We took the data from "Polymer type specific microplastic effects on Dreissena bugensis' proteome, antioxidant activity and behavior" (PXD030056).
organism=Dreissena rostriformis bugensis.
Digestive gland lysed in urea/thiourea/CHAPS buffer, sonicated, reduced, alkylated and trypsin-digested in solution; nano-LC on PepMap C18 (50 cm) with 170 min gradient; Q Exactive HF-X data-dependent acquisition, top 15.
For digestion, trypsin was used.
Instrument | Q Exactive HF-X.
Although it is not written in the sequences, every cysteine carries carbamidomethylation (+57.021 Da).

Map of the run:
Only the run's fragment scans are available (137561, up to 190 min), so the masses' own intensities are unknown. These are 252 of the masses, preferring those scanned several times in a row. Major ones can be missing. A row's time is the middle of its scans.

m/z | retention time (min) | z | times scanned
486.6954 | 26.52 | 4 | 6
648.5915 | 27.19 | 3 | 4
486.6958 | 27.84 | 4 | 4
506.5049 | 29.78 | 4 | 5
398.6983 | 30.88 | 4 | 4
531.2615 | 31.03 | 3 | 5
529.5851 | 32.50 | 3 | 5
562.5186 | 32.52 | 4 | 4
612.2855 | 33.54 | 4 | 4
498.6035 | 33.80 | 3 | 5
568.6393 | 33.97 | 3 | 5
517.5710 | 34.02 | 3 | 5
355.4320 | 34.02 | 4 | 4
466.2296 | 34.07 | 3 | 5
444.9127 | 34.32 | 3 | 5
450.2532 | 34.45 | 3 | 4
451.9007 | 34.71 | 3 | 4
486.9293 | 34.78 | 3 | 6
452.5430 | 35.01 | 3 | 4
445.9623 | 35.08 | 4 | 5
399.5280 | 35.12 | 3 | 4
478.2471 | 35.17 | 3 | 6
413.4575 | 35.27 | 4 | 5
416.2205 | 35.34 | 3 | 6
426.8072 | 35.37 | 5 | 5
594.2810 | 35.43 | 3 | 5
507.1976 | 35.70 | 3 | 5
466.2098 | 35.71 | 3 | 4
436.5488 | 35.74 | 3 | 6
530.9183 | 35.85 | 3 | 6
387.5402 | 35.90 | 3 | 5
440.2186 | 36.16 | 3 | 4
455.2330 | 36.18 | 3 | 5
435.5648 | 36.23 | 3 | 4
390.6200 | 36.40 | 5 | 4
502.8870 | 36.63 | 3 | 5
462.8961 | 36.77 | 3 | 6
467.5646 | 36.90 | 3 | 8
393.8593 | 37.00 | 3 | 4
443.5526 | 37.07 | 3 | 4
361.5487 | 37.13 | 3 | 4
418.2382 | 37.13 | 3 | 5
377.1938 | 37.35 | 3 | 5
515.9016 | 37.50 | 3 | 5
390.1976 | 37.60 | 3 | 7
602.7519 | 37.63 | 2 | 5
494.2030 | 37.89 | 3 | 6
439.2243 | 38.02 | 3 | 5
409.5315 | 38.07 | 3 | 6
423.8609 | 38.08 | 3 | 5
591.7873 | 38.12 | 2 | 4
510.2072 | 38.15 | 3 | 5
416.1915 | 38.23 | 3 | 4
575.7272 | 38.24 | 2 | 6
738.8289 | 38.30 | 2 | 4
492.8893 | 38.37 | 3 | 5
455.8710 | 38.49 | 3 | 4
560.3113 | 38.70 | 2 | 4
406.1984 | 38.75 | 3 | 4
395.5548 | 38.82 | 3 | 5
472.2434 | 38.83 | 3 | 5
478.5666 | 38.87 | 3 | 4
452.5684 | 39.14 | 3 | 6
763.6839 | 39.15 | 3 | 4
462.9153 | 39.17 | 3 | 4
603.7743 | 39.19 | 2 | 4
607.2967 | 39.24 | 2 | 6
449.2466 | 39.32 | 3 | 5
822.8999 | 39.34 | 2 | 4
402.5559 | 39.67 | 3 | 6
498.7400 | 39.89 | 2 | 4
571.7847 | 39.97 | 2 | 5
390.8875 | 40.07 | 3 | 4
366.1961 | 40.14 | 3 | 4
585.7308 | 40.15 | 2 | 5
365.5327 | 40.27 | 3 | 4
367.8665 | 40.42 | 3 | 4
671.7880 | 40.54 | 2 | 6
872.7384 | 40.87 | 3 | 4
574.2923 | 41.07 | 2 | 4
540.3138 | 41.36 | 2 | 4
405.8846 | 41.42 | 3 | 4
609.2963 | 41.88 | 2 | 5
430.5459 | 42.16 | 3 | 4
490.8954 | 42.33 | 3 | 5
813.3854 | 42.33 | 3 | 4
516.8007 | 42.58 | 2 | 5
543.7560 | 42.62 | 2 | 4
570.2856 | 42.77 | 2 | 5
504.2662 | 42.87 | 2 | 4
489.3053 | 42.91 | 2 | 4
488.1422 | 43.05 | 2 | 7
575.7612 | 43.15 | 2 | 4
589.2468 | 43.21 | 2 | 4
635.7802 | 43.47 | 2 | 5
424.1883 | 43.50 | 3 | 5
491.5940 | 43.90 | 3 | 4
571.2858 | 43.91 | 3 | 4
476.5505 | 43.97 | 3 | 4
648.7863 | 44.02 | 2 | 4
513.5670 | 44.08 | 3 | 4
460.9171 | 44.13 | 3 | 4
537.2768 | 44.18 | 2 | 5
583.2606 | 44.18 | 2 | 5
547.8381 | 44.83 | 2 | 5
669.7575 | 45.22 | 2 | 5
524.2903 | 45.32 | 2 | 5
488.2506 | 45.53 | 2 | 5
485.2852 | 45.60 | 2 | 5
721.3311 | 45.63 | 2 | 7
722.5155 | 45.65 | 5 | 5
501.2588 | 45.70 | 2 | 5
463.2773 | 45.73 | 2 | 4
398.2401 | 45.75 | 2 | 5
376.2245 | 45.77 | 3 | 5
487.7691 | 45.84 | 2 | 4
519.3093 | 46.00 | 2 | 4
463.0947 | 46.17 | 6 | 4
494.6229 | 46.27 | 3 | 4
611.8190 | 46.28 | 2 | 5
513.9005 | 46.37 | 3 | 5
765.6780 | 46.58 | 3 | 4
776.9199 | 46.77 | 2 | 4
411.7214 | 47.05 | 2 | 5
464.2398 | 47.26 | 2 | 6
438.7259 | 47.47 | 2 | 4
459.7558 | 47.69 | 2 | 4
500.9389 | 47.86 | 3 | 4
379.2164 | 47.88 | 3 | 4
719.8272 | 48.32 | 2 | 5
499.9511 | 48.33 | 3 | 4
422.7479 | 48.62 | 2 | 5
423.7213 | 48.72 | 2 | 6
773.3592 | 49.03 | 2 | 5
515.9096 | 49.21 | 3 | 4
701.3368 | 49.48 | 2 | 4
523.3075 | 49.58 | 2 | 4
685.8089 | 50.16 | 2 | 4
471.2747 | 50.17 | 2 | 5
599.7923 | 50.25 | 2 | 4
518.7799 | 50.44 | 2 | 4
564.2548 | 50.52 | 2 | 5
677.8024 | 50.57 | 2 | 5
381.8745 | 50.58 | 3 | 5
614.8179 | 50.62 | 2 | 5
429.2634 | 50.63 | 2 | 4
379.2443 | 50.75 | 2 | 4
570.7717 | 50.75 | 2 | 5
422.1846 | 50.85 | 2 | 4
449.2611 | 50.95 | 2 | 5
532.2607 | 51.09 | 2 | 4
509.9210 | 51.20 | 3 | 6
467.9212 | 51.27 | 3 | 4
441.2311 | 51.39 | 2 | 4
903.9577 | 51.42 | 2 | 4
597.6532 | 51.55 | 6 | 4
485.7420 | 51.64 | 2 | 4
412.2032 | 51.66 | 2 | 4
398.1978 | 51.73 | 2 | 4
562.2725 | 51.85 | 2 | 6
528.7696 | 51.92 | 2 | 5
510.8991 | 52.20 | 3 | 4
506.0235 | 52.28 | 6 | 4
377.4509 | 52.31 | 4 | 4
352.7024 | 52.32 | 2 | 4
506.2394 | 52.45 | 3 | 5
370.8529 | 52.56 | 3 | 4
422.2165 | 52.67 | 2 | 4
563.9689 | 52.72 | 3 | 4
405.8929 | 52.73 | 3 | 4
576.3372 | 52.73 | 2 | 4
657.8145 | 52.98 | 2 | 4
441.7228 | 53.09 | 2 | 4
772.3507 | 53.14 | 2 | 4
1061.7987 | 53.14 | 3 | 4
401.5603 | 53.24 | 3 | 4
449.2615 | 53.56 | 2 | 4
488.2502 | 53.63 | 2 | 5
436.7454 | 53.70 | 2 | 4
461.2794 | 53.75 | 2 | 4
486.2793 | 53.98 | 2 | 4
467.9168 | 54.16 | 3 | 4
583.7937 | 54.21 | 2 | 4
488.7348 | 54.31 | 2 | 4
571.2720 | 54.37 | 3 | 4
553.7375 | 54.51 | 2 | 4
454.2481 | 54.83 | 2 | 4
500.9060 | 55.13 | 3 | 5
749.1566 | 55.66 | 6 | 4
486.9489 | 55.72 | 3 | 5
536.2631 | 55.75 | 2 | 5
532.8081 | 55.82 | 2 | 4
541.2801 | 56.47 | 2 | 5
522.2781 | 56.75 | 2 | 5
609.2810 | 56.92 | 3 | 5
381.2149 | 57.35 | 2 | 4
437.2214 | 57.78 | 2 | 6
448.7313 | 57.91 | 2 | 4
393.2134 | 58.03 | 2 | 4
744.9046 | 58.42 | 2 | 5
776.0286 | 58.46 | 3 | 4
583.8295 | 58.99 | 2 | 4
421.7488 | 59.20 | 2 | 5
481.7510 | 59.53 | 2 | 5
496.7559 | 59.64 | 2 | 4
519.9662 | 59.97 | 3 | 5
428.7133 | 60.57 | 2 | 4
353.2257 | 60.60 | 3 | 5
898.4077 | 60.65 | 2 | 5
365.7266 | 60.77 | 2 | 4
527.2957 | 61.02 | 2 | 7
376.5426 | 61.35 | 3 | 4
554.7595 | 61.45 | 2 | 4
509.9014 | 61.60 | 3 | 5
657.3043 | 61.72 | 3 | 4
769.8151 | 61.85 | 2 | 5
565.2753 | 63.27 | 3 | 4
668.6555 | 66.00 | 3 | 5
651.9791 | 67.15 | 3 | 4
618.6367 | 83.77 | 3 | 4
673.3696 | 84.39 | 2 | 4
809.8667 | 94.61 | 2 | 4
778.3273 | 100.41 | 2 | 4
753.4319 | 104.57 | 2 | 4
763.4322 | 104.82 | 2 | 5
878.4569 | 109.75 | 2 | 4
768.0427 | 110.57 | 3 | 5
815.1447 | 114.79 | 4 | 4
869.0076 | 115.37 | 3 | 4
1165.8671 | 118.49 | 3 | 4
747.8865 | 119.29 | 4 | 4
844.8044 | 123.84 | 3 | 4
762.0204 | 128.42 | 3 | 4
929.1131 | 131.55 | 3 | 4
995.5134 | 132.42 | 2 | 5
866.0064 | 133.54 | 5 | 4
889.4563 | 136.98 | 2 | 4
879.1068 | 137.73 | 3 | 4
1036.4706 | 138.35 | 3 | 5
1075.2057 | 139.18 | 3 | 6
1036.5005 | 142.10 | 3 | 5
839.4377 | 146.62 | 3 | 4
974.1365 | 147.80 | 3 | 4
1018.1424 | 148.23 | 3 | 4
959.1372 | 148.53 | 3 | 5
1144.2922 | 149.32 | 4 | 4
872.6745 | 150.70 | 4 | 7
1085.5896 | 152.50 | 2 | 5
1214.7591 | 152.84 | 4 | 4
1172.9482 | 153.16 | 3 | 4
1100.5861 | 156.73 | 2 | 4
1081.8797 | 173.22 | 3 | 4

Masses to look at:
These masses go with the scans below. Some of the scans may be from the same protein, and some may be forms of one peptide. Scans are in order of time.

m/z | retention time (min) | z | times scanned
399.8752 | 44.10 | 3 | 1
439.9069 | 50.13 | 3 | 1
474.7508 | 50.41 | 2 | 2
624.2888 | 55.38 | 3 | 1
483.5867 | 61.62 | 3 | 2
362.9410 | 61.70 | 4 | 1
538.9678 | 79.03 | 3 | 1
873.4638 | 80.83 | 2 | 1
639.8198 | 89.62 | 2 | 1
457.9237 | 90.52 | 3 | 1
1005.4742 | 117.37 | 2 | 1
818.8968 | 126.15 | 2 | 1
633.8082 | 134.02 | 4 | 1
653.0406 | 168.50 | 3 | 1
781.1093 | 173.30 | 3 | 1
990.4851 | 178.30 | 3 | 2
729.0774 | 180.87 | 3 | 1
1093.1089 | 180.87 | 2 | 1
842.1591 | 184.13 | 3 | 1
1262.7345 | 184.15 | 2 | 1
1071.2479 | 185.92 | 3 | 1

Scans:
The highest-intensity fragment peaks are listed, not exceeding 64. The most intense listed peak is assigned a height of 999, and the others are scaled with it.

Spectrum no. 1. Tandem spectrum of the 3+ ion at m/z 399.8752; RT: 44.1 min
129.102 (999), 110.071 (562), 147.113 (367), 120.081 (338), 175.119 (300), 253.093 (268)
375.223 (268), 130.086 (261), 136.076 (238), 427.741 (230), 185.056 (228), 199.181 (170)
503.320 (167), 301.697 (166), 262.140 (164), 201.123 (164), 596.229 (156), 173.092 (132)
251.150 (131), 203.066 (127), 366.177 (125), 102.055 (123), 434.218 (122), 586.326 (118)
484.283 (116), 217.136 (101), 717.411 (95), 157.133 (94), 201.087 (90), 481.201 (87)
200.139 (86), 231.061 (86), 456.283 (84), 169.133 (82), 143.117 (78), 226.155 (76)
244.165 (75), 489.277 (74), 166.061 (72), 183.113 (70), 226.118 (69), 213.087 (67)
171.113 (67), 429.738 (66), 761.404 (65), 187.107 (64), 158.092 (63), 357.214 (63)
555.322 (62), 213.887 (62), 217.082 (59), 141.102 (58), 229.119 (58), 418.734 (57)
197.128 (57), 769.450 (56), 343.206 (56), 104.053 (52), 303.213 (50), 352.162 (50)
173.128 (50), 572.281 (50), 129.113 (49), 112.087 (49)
Peak identities: 110.071 (H immonium); 129.102 (y1-H2O); 130.086 (y1-NH3); 147.113 (y1); 203.066 (a2); 231.061 (b2); 262.140 (y2); 301.697 (y5²⁺); 352.162 (HDV internal); 357.214 (y3-H2O); 366.177 (DLH internal); 375.223 (y3); 418.734 (y7-H2O²⁺); 427.741 (y7²⁺); 456.283 (DVKL internal); 481.201 (b4); 484.283 (y8²⁺); 503.320 (y4); 596.229 (b5); 717.411 (y6)
ID: DDLHDVKLDK
Confidence in the match: very strong, 99%
Source protein: Coactosin-like protein (DPMN_170267, A0A9D4DYX7, Dreissena polymorpha)

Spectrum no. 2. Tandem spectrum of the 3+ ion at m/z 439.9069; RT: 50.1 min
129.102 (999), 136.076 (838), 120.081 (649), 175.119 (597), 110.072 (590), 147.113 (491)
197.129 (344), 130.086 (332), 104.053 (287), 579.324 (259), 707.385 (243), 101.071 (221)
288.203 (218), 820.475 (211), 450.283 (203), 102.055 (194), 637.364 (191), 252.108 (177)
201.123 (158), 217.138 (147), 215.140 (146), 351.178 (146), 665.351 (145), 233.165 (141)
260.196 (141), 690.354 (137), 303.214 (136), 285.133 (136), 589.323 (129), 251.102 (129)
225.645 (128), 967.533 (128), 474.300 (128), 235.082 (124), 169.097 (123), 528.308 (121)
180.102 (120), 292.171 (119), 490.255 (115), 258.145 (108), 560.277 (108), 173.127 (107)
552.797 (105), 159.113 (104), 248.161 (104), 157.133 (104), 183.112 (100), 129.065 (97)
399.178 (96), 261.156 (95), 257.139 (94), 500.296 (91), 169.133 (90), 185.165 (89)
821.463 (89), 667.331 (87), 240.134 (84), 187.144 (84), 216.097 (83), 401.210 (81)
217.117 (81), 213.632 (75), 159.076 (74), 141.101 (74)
Peak identities: 101.071 (Q immonium); 102.055 (E immonium); 110.072 (H immonium); 120.081 (F immonium); 175.119 (y1); 225.645 (y3²⁺); 303.214 (y2); 351.178 (b3); 399.178 (NHF internal); 450.283 (y3); 552.797 (y8²⁺); 579.324 (y4); 690.354 (y5-NH3); 707.385 (y5); 820.475 (y6); 967.533 (y7)
ID: VNHFIQEFKR
Confidence in the match: very strong, 99%
Source protein: Heat shock protein 70 (DPMN_076441, A0A9D3YM93, Dreissena polymorpha)

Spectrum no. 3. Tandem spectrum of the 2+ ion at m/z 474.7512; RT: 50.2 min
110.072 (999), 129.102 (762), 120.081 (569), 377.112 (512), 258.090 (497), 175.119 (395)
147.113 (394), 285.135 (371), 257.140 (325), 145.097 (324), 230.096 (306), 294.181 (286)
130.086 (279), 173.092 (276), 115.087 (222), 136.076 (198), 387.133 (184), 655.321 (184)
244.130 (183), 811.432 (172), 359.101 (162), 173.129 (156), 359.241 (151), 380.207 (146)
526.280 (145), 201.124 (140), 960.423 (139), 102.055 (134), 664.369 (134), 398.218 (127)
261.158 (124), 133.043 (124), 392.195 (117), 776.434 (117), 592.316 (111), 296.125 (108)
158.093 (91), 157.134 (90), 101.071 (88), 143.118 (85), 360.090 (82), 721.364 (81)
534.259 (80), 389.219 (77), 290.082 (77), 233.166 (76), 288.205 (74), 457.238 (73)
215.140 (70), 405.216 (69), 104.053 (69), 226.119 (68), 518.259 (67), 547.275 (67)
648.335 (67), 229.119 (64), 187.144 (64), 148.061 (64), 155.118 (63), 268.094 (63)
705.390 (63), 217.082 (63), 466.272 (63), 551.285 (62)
Peak identities: 101.071 (Q immonium); 102.055 (E immonium); 110.072 (H immonium); 120.081 (F immonium); 129.102 (y1-H2O); 130.086 (y1-NH3); 147.113 (y1); 257.140 (a2); 285.135 (b2); 294.181 (y2); 380.207 (b3-H2O); 389.219 (FIQ internal); 398.218 (b3); 405.216 (y3-H2O); 518.259 (FIQE internal); 526.280 (b4); 534.259 (y4-NH3); 551.285 (y4); 655.321 (b5); 664.369 (y5); 811.432 (y6)
ID: HFIQEFK
Confidence in the match: very strong, 99%
Source protein: Heat shock protein 70 (DPMN_076441, A0A9D3YM93, Dreissena polymorpha)

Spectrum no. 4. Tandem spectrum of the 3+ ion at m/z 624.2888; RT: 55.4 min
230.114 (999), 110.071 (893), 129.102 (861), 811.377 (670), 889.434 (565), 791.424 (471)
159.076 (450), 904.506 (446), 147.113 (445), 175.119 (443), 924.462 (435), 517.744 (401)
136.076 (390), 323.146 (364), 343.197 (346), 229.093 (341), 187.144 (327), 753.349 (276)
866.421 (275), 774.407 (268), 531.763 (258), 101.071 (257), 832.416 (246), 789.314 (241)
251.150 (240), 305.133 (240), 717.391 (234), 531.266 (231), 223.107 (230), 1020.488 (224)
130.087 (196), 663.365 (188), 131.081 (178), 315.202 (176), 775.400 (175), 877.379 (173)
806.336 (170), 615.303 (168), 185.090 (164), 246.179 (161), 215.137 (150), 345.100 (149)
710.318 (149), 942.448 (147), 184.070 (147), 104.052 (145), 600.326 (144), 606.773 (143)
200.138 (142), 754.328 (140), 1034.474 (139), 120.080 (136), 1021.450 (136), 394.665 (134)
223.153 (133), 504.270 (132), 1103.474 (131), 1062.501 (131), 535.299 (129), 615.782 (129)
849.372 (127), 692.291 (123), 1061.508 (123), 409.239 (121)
Peak identities: 101.071 (a1); 129.102 (y1-H2O); 130.087 (y1-NH3); 136.076 (Y immonium); 147.113 (y1); 246.179 (y2); 394.665 (b6-H2O²⁺); 409.239 (y3); 692.291 (b5); 753.349 (y6); 789.314 (b6-NH3); 806.336 (b6); 866.421 (y7); 877.379 (b7)
ID: QYRDENAQLNDDYVK
Confidence in the match: very strong, 99%
Source protein: Dynein regulatory complex protein 1 (DPMN_070780, A0A9D3Z5X6, Dreissena polymorpha)

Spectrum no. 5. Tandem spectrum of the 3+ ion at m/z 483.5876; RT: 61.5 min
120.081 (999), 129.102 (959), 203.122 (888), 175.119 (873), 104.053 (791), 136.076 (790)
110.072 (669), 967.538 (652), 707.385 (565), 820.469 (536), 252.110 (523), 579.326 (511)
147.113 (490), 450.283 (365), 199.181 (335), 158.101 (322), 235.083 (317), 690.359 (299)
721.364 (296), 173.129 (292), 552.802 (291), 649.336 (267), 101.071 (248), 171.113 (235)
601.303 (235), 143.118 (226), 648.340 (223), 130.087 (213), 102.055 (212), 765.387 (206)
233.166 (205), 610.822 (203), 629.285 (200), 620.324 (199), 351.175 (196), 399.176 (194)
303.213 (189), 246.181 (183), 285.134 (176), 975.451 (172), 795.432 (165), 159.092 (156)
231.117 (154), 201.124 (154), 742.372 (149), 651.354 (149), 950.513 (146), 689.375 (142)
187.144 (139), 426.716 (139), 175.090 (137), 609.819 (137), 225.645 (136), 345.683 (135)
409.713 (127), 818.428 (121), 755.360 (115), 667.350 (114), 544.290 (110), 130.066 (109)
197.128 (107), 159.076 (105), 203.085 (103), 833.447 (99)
Against scan 2, this peptide measures about 131.04 Da heavier. The peaks in common include that scan's y2, y3, y3²⁺, y4, y5, y6, y7 and y8²⁺.
Peak identities: 101.071 (Q immonium); 102.055 (E immonium); 104.053 (M immonium); 110.072 (H immonium); 120.081 (F immonium); 175.119 (y1); 203.122 (a2); 225.645 (y3²⁺); 231.117 (b2); 252.110 (NH internal); 285.134 (HF internal); 303.213 (y2); 345.683 (y5-NH3²⁺); 351.175 (VNH internal); 399.176 (NHF internal); 426.716 (b7-H2O²⁺); 450.283 (y3); 544.290 (y8-NH3²⁺); 552.802 (y8²⁺); 579.326 (y4); 609.819 (y9²⁺); 629.285 (b5); 689.375 (y5-H2O); 690.359 (y5-NH3); 707.385 (y5); 742.372 (b6); 820.469 (y6); 950.513 (y7-NH3); 967.538 (y7)
ID: MVNHFIQEFKR
Confidence in the match: very strong, 99%
Source protein: Heat shock protein 70 (DPMN_076441, A0A9D3YM93, Dreissena polymorpha)

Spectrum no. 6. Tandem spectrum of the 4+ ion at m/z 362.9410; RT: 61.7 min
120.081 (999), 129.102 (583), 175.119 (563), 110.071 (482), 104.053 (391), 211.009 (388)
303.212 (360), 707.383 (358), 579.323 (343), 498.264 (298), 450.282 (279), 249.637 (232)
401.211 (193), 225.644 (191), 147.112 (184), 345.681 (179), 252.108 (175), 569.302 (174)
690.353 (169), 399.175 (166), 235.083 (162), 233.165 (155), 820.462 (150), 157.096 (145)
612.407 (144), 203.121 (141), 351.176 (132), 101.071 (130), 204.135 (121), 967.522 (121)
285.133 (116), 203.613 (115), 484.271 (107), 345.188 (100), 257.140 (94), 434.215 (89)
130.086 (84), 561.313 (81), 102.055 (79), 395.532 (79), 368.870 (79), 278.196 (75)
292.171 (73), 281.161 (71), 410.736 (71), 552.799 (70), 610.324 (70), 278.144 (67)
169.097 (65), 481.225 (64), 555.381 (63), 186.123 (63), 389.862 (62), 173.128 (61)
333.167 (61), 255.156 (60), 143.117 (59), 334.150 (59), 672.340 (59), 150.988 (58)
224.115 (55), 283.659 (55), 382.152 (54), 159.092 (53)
The same neutral mass as scan 5, at another charge and at about the same time. The peaks in common include that scan's y1, y2, y3, y3²⁺, y4, y5, y6 and y8²⁺.
Peak identities: 101.071 (Q immonium); 102.055 (E immonium); 104.053 (M immonium); 110.071 (H immonium); 120.081 (F immonium); 175.119 (y1); 203.121 (a2); 224.115 (NH-CO internal); 225.644 (y3²⁺); 252.108 (NH internal); 257.140 (HF-CO internal); 281.161 (y4-H2O²⁺); 285.133 (HF internal); 303.212 (y2); 345.188 (y5-H2O²⁺); 345.681 (y5-NH3²⁺); 351.176 (VNH internal); 368.870 (y8³⁺); 399.175 (NHF internal); 410.736 (y6²⁺); 450.282 (y3); 484.271 (y7²⁺); 552.799 (y8²⁺); 561.313 (y4-H2O); 579.323 (y4); 690.353 (y5-NH3); 707.383 (y5); 820.462 (y6)
ID: MVNHFIQEFKR
Confidence in the match: very strong, 99%
Source protein: Heat shock protein 70 (DPMN_076441, A0A9D3YM93, Dreissena polymorpha)

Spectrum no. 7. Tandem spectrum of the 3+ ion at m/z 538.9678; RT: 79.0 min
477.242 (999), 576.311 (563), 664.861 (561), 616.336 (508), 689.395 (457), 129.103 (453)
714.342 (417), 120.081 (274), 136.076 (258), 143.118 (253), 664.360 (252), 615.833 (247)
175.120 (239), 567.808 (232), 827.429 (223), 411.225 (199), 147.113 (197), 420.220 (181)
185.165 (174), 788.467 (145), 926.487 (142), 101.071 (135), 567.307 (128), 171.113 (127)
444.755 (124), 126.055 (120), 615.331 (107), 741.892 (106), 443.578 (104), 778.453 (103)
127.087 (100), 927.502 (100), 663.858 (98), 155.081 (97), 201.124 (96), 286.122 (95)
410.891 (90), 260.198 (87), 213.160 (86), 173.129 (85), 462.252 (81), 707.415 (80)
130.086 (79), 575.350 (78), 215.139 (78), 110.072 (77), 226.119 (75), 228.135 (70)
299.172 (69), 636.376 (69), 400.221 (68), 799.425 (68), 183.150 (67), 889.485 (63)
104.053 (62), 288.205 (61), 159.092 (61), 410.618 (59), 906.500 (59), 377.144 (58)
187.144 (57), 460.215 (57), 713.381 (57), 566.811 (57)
Peak identities: 101.071 (Q immonium); 175.120 (y1); 226.119 (b2-H2O); 228.135 (AGV internal); 420.220 (y4); 460.215 (y5-NH3); 477.242 (y5); 576.311 (y6); 689.395 (y7); 714.342 (b7); 788.467 (y8); 827.429 (b8); 926.487 (b9)
ID: DKAGVQDIVLVGGSTR
Confidence in the match: strong, 90%
Source protein: Heat shock protein 70 (DPMN_076441, A0A9D3YM93, Dreissena polymorpha)

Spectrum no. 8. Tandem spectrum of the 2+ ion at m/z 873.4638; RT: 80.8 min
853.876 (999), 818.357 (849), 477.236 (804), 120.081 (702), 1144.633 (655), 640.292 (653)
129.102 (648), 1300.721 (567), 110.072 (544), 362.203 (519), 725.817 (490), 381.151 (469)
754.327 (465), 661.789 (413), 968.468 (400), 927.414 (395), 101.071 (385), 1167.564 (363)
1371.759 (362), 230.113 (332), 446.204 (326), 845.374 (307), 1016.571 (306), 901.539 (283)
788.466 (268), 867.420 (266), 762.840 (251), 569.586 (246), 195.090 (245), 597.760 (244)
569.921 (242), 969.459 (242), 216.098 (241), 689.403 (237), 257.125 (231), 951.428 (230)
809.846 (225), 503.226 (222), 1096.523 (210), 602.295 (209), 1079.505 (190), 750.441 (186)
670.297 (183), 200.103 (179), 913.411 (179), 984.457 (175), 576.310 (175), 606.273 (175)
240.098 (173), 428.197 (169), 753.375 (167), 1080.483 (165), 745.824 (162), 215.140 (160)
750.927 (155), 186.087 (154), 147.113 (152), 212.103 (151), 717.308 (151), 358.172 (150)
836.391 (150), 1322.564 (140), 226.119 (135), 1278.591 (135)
Relative to scan 7, this peptide measures about 131.03 Da heavier. Recurring here: that scan's y5, y6, y7 and y8. Shifted by that mass: scan 7's b7 to 845.374 (b8 here).
Peak identities: 101.071 (Q immonium); 428.197 (b4-H2O); 446.204 (b4); 477.236 (y5); 503.226 (b5); 576.310 (y6); 602.295 (b6); 689.403 (y7); 750.441 (y15²⁺); 788.466 (y8); 845.374 (b8); 901.539 (y9); 1016.571 (y10); 1144.633 (y11); 1300.721 (y13); 1371.759 (y14)
ID: MDKAGVQDIVLVGGSTR
Confidence in the match: very strong, 99%
Source protein: Heat shock protein 70 (DPMN_076441, A0A9D3YM93, Dreissena polymorpha)

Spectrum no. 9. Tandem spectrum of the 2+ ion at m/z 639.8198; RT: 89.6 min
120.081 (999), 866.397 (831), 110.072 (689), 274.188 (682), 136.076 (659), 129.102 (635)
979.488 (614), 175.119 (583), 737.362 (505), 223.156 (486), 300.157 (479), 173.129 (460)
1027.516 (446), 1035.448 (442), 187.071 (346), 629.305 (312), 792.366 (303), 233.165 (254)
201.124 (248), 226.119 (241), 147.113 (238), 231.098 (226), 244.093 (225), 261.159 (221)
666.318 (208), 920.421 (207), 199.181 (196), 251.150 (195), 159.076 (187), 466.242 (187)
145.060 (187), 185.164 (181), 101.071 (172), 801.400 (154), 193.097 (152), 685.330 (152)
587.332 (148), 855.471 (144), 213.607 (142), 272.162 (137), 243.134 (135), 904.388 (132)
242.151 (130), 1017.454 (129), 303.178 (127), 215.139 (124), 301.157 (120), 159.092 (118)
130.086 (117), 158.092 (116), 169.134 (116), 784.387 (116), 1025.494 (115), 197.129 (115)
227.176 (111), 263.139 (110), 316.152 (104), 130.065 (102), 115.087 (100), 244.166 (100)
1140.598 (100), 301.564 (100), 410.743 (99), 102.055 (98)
Peak identities: 102.055 (E immonium); 136.076 (Y immonium); 158.092 (y1-NH3); 159.076 (a2); 175.119 (y1); 187.071 (b2); 272.162 (a3); 274.188 (y2); 300.157 (b3); 666.318 (y5); 737.362 (y6); 866.397 (y7); 979.488 (y8)
ID: DAIIEAYNDVR
Confidence in the match: strong, 95%
Source protein: Coactosin-like protein (DPMN_170267, A0A9D4DYX7, Dreissena polymorpha)

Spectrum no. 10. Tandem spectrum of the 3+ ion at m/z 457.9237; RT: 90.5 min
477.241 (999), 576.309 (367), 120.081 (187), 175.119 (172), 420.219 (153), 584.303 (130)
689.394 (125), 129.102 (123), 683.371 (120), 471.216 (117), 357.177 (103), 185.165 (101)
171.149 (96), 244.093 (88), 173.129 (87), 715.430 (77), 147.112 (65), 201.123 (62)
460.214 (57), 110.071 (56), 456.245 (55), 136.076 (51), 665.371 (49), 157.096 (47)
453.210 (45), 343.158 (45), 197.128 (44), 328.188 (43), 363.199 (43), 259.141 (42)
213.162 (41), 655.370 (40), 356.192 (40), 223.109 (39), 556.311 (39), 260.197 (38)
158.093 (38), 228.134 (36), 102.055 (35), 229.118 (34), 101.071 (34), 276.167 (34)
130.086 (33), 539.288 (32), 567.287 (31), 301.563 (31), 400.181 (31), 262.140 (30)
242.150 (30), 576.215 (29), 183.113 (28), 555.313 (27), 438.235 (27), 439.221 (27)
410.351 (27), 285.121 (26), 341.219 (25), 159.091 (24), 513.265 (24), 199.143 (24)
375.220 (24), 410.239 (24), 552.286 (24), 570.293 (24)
Relative to scan 7, the neutral mass is about 243.13 Da lighter. The peaks in common include scan 7's y1, y4, y5, y6 and y7. Moved by the same mass: that scan's b7 to 471.216 (b5 here), b8 to 584.303 (b6 here), b9 to 683.371 (b7 here).
Peak identities: 101.071 (a2); 129.102 (GV-CO internal); 157.096 (GV internal); 158.093 (y1-NH3); 175.119 (y1); 185.165 (IV-CO internal); 201.123 (DI-CO internal); 213.162 (IV internal); 228.134 (b3); 229.118 (DI internal); 244.093 (QD internal); 259.141 (y2-NH3); 276.167 (y2); 328.188 (DIV internal); 343.158 (VQD internal); 356.192 (b4); 357.177 (QDI internal); 363.199 (y3); 400.181 (GVQD internal); 420.219 (y4); 453.210 (b5-H2O); 456.245 (VQDI internal); 460.214 (y5-NH3); 471.216 (b5); 477.241 (y5); 556.311 (a6); 576.309 (y6); 584.303 (b6); 683.371 (b7); 689.394 (y7)
ID: AGVQDIVLVGGSTR
Confidence in the match: very strong, 99%
Source protein: Heat shock protein 70 (DPMN_076441, A0A9D3YM93, Dreissena polymorpha)

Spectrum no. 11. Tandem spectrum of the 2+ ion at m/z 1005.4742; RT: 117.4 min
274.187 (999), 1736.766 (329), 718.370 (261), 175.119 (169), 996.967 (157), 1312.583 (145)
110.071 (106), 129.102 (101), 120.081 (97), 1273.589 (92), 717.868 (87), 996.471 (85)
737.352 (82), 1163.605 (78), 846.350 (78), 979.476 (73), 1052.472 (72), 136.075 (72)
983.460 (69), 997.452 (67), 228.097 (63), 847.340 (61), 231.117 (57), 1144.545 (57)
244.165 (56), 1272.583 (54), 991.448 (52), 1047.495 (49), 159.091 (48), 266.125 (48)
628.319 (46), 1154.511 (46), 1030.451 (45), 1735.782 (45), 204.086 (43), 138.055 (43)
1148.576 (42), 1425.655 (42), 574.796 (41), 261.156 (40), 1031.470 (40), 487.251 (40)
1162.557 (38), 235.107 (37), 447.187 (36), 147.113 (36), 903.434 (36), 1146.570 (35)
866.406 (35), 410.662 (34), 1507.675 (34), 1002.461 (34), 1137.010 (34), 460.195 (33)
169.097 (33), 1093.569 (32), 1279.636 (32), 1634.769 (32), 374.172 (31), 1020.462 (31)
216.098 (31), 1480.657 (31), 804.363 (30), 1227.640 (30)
Compared with scan 9, the neutral mass is about 731.31 Da heavier. Shared peaks include that scan's y1, y2, y6, y7 and y8. Moved by the same mass: that scan's b3 to 1031.470 (b9 here).
Peak identities: 136.075 (Y immonium); 175.119 (y1); 235.107 (AY internal); 274.187 (y2); 717.868 (y12²⁺); 737.352 (y6); 847.340 (b7); 866.406 (y7); 979.476 (y8); 996.471 (precursor-H2O²⁺); 996.967 (precursor-NH3²⁺); 1031.470 (b9); 1144.545 (b10); 1146.570 (y10-NH3); 1163.605 (y10); 1273.589 (b11); 1507.675 (b13); 1736.766 (b15)
ID: [+43.0058]-ANMTDRDAIIEAYNDVR
Confidence in the match: moderate, 70%
Source protein: Coactosin-like protein (DPMN_170267, A0A9D4DYX7, Dreissena polymorpha), if the peptide is right

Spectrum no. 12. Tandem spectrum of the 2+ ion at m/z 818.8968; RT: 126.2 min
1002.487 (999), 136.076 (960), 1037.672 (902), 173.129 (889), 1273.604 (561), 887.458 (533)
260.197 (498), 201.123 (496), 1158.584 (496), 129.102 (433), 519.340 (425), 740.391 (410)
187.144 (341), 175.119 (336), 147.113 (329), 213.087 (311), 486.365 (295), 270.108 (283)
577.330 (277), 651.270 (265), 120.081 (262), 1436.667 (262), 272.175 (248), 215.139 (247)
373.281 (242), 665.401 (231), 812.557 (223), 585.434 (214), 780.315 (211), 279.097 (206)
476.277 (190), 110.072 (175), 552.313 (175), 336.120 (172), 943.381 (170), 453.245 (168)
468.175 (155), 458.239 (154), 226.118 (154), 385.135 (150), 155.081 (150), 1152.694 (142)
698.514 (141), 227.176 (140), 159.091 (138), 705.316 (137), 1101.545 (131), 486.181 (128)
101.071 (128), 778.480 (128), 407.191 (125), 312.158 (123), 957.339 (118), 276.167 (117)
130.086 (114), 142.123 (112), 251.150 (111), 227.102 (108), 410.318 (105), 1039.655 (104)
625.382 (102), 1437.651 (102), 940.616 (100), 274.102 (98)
Peak identities: 120.081 (F immonium); 136.076 (Y immonium); 173.129 (a2); 175.119 (y1); 187.144 (IT-CO internal); 201.123 (b2); 215.139 (IT internal); 276.167 (y2); 279.097 (YD internal); 336.120 (YDG internal); 476.277 (y4); 577.330 (y5); 740.391 (y6); 887.458 (y7); 1002.487 (y8); 1101.545 (y9); 1158.584 (y10); 1273.604 (y11); 1436.667 (y12)
ID: SLYDGVDFYTSITR
Confidence in the match: weak, 50%
Other candidates: SIYDGVDFYTSITR [weak, 50%]
The I/L forms fit the peaks equally well.
Source protein: Heat shock protein 70 (DPMN_076441, A0A9D3YM93, Dreissena polymorpha)

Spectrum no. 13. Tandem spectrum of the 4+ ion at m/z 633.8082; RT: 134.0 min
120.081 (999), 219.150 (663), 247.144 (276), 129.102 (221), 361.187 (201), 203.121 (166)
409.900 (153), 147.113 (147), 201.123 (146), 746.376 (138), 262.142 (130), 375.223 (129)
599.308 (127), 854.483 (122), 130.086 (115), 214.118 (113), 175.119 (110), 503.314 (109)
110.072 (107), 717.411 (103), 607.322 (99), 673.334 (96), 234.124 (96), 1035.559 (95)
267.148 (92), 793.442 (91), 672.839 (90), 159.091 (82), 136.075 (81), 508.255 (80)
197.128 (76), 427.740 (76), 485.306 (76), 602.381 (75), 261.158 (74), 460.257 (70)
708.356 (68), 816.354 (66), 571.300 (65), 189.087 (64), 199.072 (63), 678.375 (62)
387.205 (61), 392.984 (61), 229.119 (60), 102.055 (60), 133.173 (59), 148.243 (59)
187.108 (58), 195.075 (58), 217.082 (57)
Peak identities: 102.055 (E immonium); 110.072 (H immonium); 120.081 (F immonium); 129.102 (y1-H2O); 130.086 (y1-NH3); 147.113 (y1); 189.087 (SE-CO internal); 199.072 (SE-H2O internal); 201.123 (LN[+0.9840]-CO internal); 217.082 (SE internal); 219.150 (a2); 229.119 (LN[+0.9840] internal); 247.144 (b2); 261.158 (FL internal); 262.142 (y2); 375.223 (y3); 427.740 (y7²⁺); 485.306 (y4-H2O); 503.314 (y4); 599.308 (y10²⁺); 602.381 (y5); 672.839 (y11²⁺); 673.334 (y11²⁺ 13C); 717.411 (y6); 746.376 (y12²⁺); 854.483 (y7)
ID: VFLN[+0.9840]FASEMFFDDLHDVKLDK picked at isotope +1
Confidence in the match: strong, 85%
Other candidates: VFLNFASEMFFDDLHDVKLDK picked at isotope +2 [very weak, 5%]
Either deamidation, or the instrument picked a heavier isotope.
Source protein: Coactosin-like protein (DPMN_170267, A0A9D4DYX7, Dreissena polymorpha)

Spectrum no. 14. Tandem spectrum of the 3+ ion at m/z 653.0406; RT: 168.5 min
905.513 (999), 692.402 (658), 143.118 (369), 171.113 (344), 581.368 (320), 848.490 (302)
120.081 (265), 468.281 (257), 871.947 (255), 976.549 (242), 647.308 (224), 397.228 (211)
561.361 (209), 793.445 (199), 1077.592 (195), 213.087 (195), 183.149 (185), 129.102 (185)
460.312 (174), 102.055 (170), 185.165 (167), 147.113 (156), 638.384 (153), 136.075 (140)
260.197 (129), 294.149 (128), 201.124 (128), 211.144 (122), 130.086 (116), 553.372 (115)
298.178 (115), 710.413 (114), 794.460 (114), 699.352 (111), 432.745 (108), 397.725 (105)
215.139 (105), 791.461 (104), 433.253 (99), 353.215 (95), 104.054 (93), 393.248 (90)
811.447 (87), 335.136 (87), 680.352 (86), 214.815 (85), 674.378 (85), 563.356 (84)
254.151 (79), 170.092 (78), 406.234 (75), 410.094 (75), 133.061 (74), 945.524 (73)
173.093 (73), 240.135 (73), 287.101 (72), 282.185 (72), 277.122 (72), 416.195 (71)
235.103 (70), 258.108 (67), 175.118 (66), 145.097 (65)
Peak identities: 102.055 (E immonium); 104.054 (M immonium); 129.102 (y1-H2O); 130.086 (y1-NH3); 143.118 (a2); 145.097 (TA-CO internal); 147.113 (y1); 171.113 (b2); 173.093 (TA internal); 183.149 (PL-CO internal); 201.124 (LS internal); 211.144 (PL internal); 260.197 (y2); 298.178 (PLS internal); 460.312 (y4); 468.281 (b5); 553.372 (a6); 561.361 (y5); 563.356 (b6-H2O); 581.368 (b6); 638.384 (b7); 692.402 (y6); 791.461 (y7); 848.490 (y8); 905.513 (y9); 976.549 (y10); 1077.592 (y11)
ID: VAPLSLGIETAGGVMTSLIK
Confidence in the match: very strong, 99%
Source protein: Heat shock protein 70 (DPMN_076441, A0A9D3YM93, Dreissena polymorpha)

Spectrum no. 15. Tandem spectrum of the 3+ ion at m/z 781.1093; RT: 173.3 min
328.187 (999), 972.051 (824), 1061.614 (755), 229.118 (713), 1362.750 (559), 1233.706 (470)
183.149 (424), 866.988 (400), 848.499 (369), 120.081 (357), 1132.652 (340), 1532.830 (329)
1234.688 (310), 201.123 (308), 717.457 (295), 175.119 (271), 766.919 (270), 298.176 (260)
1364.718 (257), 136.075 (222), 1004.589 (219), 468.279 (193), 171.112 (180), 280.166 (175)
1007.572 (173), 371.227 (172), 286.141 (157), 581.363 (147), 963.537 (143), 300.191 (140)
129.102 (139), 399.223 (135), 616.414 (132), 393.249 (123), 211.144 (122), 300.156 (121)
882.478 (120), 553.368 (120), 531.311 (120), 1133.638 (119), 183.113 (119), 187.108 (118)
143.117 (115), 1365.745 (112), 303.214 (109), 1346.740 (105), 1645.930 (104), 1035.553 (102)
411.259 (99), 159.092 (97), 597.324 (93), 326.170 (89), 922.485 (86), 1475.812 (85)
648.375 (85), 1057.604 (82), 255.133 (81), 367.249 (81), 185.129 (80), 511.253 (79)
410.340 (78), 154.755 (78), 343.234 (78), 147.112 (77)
Peak identities: 143.117 (VA-CO internal); 171.112 (VA internal); 175.119 (y1); 183.149 (PL-CO internal); 201.123 (a2); 211.144 (PL internal); 229.118 (b2); 280.166 (PLS-H2O internal); 286.141 (DVA internal); 298.176 (PLS internal); 300.156 (GIE internal); 300.191 (a3); 303.214 (y2); 328.187 (b3); 371.227 (a4); 399.223 (b4); 411.259 (PLSL internal); 468.279 (PLSLG internal); 531.311 (y10²⁺); 581.363 (PLSLGI internal); 616.414 (y5); 717.457 (y6); 766.919 (y15²⁺); 848.499 (y7); 866.988 (y17²⁺); 963.537 (y19-NH3²⁺); 972.051 (y19²⁺); 1004.589 (y9); 1007.572 (y20²⁺); 1061.614 (y10); 1132.652 (y11); 1233.706 (y12); 1362.750 (y13); 1475.812 (y14); 1532.830 (y15); 1645.930 (y16)
ID: LDVAPLSLGIETAGGVMTSLIKR
Confidence in the match: very strong, 99%
Source protein: Heat shock protein 70 (DPMN_076441, A0A9D3YM93, Dreissena polymorpha)

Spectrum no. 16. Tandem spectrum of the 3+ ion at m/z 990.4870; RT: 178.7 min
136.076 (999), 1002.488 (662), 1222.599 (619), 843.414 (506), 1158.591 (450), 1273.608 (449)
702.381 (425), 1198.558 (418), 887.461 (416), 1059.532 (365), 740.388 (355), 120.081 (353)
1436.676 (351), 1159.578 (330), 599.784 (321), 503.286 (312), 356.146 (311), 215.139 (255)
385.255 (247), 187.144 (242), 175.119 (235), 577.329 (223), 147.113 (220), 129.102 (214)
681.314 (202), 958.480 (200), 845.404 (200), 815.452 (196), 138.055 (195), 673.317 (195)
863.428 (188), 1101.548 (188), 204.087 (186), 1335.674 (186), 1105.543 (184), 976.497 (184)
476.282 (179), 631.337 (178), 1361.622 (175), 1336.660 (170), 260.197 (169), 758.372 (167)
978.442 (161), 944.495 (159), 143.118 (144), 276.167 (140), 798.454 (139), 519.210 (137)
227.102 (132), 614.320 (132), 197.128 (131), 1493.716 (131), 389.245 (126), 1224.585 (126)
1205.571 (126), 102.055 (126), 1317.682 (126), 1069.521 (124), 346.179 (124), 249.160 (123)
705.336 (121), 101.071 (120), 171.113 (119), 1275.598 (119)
Peak identities: 101.071 (Q immonium); 102.055 (E immonium); 120.081 (F immonium); 136.076 (Y immonium); 175.119 (y1); 187.144 (a2); 197.128 (b2-H2O); 215.139 (b2); 276.167 (y2); 389.245 (y3); 476.282 (y4); 577.329 (y5); 705.336 (b7); 740.388 (y6); 758.372 (b8-H2O); 845.404 (b9-H2O); 887.461 (y7); 958.480 (b10-H2O); 976.497 (b10); 1002.488 (y8); 1101.548 (y9); 1105.543 (b11); 1158.591 (y10); 1273.608 (y11); 1436.676 (y12)
ID: TISSSTQASIELDSLYDGVDFYTSITR
Confidence in the match: weak, 45%
Other candidates: TLSSSTQASIEIDSLYDGVDFYTSITR [weak, 45%]
The I/L forms fit the peaks equally well.
Source protein: Heat shock protein 70 (DPMN_076441, A0A9D3YM93, Dreissena polymorpha)

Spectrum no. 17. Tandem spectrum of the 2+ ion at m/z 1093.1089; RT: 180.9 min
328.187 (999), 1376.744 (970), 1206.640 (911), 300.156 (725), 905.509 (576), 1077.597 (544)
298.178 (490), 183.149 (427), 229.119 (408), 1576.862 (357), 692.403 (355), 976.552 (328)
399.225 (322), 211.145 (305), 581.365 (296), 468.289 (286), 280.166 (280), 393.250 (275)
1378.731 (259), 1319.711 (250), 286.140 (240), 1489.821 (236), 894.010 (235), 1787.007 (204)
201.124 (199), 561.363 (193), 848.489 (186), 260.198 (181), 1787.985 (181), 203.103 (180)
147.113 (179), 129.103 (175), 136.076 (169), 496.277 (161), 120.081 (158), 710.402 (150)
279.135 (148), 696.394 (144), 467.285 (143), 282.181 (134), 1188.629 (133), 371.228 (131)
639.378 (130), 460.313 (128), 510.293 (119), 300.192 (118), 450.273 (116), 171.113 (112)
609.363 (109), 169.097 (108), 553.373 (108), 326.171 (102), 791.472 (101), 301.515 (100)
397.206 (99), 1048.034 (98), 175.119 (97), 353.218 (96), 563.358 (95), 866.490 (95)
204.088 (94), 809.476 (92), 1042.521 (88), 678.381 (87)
Relative to scan 15, this peptide measures about 156.10 Da lighter. The peaks in common include scan 15's b2, b3 and b4. Shifted by that mass: scan 15's y2 to 147.113 (y1 here), y5 to 460.313 (y4 here), y6 to 561.363 (y5 here), y7 to 692.403 (y6 here), y9 to 848.489 (y8 here).
Peak identities: 129.103 (y1-H2O); 147.113 (y1); 169.097 (AP internal); 171.113 (VA internal); 183.149 (PL-CO internal); 201.124 (a2); 211.145 (PL internal); 229.119 (b2); 260.198 (y2); 280.166 (PLS-H2O internal); 282.181 (APL internal); 286.140 (DVA internal); 298.178 (PLS internal); 300.156 (GIE internal); 300.192 (a3); 328.187 (b3); 371.228 (a4); 399.225 (b4); 460.313 (y4); 496.277 (b5); 561.363 (y5); 581.365 (a6); 609.363 (b6); 678.381 (b7-H2O); 692.403 (y6); 696.394 (b7); 791.472 (y7); 809.476 (b8); 848.489 (y8); 866.490 (b9); 894.010 (y18²⁺); 905.509 (y9); 976.552 (y10); 1077.597 (y11); 1188.629 (y12-H2O); 1206.640 (y12); 1319.711 (y13); 1376.744 (y14); 1489.821 (y15); 1576.862 (y16); 1787.007 (y18)
ID: LDVAPLSLGIETAGGVMTSLIK
Confidence in the match: very strong, 99%
Source protein: Heat shock protein 70 (DPMN_076441, A0A9D3YM93, Dreissena polymorpha)

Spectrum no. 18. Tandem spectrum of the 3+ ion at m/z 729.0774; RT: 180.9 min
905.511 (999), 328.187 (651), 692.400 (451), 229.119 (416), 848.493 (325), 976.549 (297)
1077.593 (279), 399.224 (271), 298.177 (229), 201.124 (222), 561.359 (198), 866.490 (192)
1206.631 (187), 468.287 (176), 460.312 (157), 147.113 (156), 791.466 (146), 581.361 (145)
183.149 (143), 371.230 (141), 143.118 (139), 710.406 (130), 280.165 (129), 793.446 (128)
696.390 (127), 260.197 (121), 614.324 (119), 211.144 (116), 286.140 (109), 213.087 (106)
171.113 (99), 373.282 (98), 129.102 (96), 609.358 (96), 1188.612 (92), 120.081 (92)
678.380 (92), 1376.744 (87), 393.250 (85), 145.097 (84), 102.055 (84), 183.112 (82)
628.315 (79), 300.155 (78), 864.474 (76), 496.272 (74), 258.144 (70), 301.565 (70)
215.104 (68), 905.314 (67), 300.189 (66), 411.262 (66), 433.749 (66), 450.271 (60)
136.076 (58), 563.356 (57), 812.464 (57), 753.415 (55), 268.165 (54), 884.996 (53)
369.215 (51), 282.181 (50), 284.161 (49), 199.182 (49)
The same neutral mass as scan 17, in a different charge state and at about the same time. Recurring here: scan 17's y6, y7, y8, y9, y10, y11, y12 and y14.
Peak identities: 102.055 (E immonium); 129.102 (y1-H2O); 143.118 (VA-CO internal); 147.113 (y1); 171.113 (VA internal); 183.149 (PL-CO internal); 201.124 (a2); 211.144 (PL internal); 215.104 (DV internal); 229.119 (b2); 258.144 (SLG internal); 260.197 (y2); 268.165 (VAP internal); 280.165 (PLS-H2O internal); 282.181 (APL internal); 286.140 (DVA internal); 298.177 (PLS internal); 300.155 (GIE internal); 300.189 (a3); 328.187 (b3); 369.215 (APLS internal); 371.230 (a4); 373.282 (y3); 399.224 (b4); 411.262 (PLSL internal); 460.312 (y4); 496.272 (b5); 561.359 (y5); 581.361 (a6); 609.358 (b6); 678.380 (b7-H2O); 692.400 (y6); 696.390 (b7); 791.466 (y7); 848.493 (y8); 866.490 (b9); 884.996 (y18-H2O²⁺); 905.511 (y9); 976.549 (y10); 1077.593 (y11); 1188.612 (y12-H2O); 1206.631 (y12); 1376.744 (y14)
ID: LDVAPLSLGIETAGGVMTSLIK
Confidence in the match: very strong, 99%
Source protein: Heat shock protein 70 (DPMN_076441, A0A9D3YM93, Dreissena polymorpha)

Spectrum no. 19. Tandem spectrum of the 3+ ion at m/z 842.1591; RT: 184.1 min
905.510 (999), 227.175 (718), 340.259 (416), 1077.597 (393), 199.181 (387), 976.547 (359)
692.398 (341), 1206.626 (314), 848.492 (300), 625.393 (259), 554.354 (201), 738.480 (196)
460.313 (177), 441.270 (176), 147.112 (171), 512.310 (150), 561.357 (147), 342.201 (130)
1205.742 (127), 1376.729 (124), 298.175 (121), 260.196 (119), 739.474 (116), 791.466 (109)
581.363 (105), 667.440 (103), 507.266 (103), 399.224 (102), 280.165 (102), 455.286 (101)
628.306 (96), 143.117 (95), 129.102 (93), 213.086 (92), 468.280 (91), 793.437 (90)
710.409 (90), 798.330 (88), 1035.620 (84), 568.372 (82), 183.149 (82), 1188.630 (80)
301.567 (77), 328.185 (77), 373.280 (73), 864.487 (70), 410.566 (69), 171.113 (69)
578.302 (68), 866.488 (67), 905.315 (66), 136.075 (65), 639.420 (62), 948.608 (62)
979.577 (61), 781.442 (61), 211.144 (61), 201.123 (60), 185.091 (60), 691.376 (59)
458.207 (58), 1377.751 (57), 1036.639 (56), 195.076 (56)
Against scan 18, the neutral mass is about 339.25 Da heavier. Recurring here: scan 18's y6, y7, y8, y9, y10, y11, y12 and y14. Shifted by that mass: scan 18's b2 to 568.372 (b5 here), b3 to 667.440 (b6 here), b4 to 738.480 (b7 here), b6 to 948.608 (b9 here), b9 to 1205.742 (b12 here).
Peak identities: 129.102 (y1-H2O); 143.117 (VA-CO internal); 147.112 (y1); 171.113 (VA internal); 183.149 (PL-CO internal); 199.181 (a2); 201.123 (LS internal); 211.144 (PL internal); 227.175 (b2); 260.196 (y2); 280.165 (PLS-H2O internal); 298.175 (PLS internal); 328.185 (LDV internal); 340.259 (b3); 342.201 (LLD internal); 373.280 (y3); 399.224 (LDVA internal); 441.270 (LLDV internal); 455.286 (LLLD internal); 460.313 (y4); 468.280 (PLSLG internal); 561.357 (y5); 568.372 (b5); 581.363 (PLSLGI internal); 667.440 (b6); 692.398 (y6); 738.480 (b7); 791.466 (y7); 848.492 (y8); 905.510 (y9); 948.608 (b9); 976.547 (y10); 1077.597 (y11); 1188.630 (y12-H2O); 1205.742 (b12); 1206.626 (y12); 1376.729 (y14)
ID: LLLLDVAPLSLGIETAGGVMTSLIK
Confidence in the match: very strong, 99%
Source protein: Heat shock protein 70 (DPMN_076441, A0A9D3YM93, Dreissena polymorpha)

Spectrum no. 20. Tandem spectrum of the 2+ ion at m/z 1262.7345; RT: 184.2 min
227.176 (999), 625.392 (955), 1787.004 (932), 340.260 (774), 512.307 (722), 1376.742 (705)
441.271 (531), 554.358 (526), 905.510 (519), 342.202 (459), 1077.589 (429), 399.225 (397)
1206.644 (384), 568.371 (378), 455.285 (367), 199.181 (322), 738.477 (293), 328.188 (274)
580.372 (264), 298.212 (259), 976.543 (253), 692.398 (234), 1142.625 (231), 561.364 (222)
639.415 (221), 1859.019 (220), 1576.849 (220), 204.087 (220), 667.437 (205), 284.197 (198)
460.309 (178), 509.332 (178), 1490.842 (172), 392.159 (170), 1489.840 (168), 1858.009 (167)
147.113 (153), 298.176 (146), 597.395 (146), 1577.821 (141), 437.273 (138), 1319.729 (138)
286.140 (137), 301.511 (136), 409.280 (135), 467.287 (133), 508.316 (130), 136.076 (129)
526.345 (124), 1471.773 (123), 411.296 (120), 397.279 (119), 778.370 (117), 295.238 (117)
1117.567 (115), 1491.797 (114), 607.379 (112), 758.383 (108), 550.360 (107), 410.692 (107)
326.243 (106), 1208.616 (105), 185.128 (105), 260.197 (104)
Same neutral mass as scan 19, at another charge and at about the same time. The peaks in common include scan 19's y4, y5, y6, y9, y10, y11, y12 and y14.
Peak identities: 147.113 (y1); 199.181 (a2); 227.176 (b2); 260.197 (y2); 284.197 (LGI internal); 286.140 (DVA internal); 298.176 (PLS internal); 328.188 (LDV internal); 340.260 (b3); 342.202 (LLD internal); 399.225 (LDVA internal); 441.271 (LLDV internal); 455.285 (LLLD internal); 460.309 (y4); 550.360 (b5-H2O); 561.364 (y5); 568.371 (b5); 667.437 (b6); 692.398 (y6); 738.477 (b7); 905.510 (y9); 976.543 (y10); 1077.589 (y11); 1206.644 (y12); 1319.729 (y13); 1376.742 (y14); 1489.840 (y15); 1490.842 (y15 13C); 1576.849 (y16); 1787.004 (y18); 1858.009 (y19); 1859.019 (y19 13C)
ID: LLLLDVAPLSLGIETAGGVMTSLIK
Confidence in the match: very strong, 98%
Source protein: Heat shock protein 70 (DPMN_076441, A0A9D3YM93, Dreissena polymorpha)

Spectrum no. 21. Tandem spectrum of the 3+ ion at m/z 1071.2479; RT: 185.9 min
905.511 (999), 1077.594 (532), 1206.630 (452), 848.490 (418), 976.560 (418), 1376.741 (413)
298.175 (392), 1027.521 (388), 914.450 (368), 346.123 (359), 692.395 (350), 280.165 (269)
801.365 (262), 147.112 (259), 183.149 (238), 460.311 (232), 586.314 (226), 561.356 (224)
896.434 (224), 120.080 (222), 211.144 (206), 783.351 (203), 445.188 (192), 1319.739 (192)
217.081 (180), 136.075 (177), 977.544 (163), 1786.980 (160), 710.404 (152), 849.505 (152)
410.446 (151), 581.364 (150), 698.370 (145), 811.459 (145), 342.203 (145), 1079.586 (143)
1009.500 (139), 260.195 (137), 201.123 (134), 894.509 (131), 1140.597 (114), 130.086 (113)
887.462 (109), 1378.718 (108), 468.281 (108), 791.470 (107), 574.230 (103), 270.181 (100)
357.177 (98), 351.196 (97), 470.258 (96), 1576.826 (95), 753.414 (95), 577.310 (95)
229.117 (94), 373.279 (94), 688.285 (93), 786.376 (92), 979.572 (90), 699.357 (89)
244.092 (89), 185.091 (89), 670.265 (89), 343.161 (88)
Compared with scan 19, the neutral mass is about 687.27 Da heavier. Shared peaks include that scan's y6, y7, y8, y9, y10, y11, y12 and y14. Moved by the same mass: scan 19's b2 to 914.450 (b8 here), b3 to 1027.521 (b9 here).
Peak identities: 130.086 (y1-NH3); 147.112 (y1); 183.149 (PL-CO internal); 201.123 (LS internal); 211.144 (PL internal); 217.081 (b2); 229.117 (EV internal); 244.092 (QD internal); 260.195 (y2); 280.165 (PLS-H2O internal); 298.175 (PLS internal); 342.203 (DLL internal); 343.161 (VQD internal); 346.123 (b3); 357.177 (EVQ internal); 373.279 (y3); 445.188 (b4); 460.311 (y4); 468.281 (PLSLG internal); 470.258 (QDLL internal); 561.356 (y5); 581.364 (PLSLGI internal); 670.265 (b6-H2O); 688.285 (b6); 692.395 (y6); 783.351 (b7-H2O); 791.470 (y7); 801.365 (b7); 848.490 (y8); 896.434 (b8-H2O); 905.511 (y9); 914.450 (b8); 976.560 (y10); 1009.500 (b9-H2O); 1027.521 (b9); 1077.594 (y11); 1140.597 (b10); 1206.630 (y12); 1319.739 (y13); 1376.741 (y14); 1786.980 (y18)
ID: SEEVQDLLLLDVAPLSLGIETAGGVMTSLIK
Confidence in the match: very strong, 99%
Source protein: Heat shock protein 70 (DPMN_076441, A0A9D3YM93, Dreissena polymorpha)

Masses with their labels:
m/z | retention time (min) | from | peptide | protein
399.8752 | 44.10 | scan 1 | DDLHDVKLDK | Coactosin-like protein (A0A9D4DYX7)
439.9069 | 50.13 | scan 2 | VNHFIQEFKR | Heat shock protein 70 (A0A9D3YM93)
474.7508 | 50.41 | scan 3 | HFIQEFK | Heat shock protein 70 (A0A9D3YM93)
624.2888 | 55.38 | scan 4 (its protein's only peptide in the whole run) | QYRDENAQLNDDYVK | Dynein regulatory complex protein 1 (A0A9D3Z5X6) (rests on one peptide)
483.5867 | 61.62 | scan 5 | MVNHFIQEFKR | Heat shock protein 70 (A0A9D3YM93)
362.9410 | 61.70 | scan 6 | MVNHFIQEFKR | Heat shock protein 70 (A0A9D3YM93)
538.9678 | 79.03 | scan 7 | DKAGVQDIVLVGGSTR | Heat shock protein 70 (A0A9D3YM93)
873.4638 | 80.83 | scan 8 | MDKAGVQDIVLVGGSTR | Heat shock protein 70 (A0A9D3YM93)
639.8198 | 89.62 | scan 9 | DAIIEAYNDVR | Coactosin-like protein (A0A9D4DYX7)
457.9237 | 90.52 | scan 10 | AGVQDIVLVGGSTR | Heat shock protein 70 (A0A9D3YM93)
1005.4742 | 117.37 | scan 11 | [+43.0058]-ANMTDRDAIIEAYNDVR (uncertain) | Coactosin-like protein (A0A9D4DYX7), if the peptide is right
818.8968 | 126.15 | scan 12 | SLYDGVDFYTSITR (I or L uncertain) | Heat shock protein 70 (A0A9D3YM93)
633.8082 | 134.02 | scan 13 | VFLN[+0.9840]FASEMFFDDLHDVKLDK picked at isotope +1 | Coactosin-like protein (A0A9D4DYX7)
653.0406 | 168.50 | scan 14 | VAPLSLGIETAGGVMTSLIK | Heat shock protein 70 (A0A9D3YM93)
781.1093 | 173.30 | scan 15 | LDVAPLSLGIETAGGVMTSLIKR | Heat shock protein 70 (A0A9D3YM93)
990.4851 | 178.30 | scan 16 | TISSSTQASIELDSLYDGVDFYTSITR (I or L uncertain) | Heat shock protein 70 (A0A9D3YM93)
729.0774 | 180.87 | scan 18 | LDVAPLSLGIETAGGVMTSLIK | Heat shock protein 70 (A0A9D3YM93)
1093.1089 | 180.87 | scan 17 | LDVAPLSLGIETAGGVMTSLIK | Heat shock protein 70 (A0A9D3YM93)
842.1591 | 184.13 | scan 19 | LLLLDVAPLSLGIETAGGVMTSLIK | Heat shock protein 70 (A0A9D3YM93)
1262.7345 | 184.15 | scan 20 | LLLLDVAPLSLGIETAGGVMTSLIK | Heat shock protein 70 (A0A9D3YM93)
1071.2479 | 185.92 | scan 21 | SEEVQDLLLLDVAPLSLGIETAGGVMTSLIK | Heat shock protein 70 (A0A9D3YM93)

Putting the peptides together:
- Scans 1, 9 and 13: 3 peptides of Coactosin-like protein (DPMN_170267, A0A9D4DYX7, Dreissena polymorpha). These scans cover residues 8-18 and 105-125 of its 143 residues. Scan 11 may belong here too.
- Scans 2, 3, 5, 6, 7, 8, 10, 12, 14, 15, 16, 17, 18, 19, 20 and 21: 13 peptides of Heat shock protein 70 (DPMN_076441, A0A9D3YM93, Dreissena polymorpha). These scans cover residues 237-247, 273-299, 326-342 and 385-416 of its 445 residues.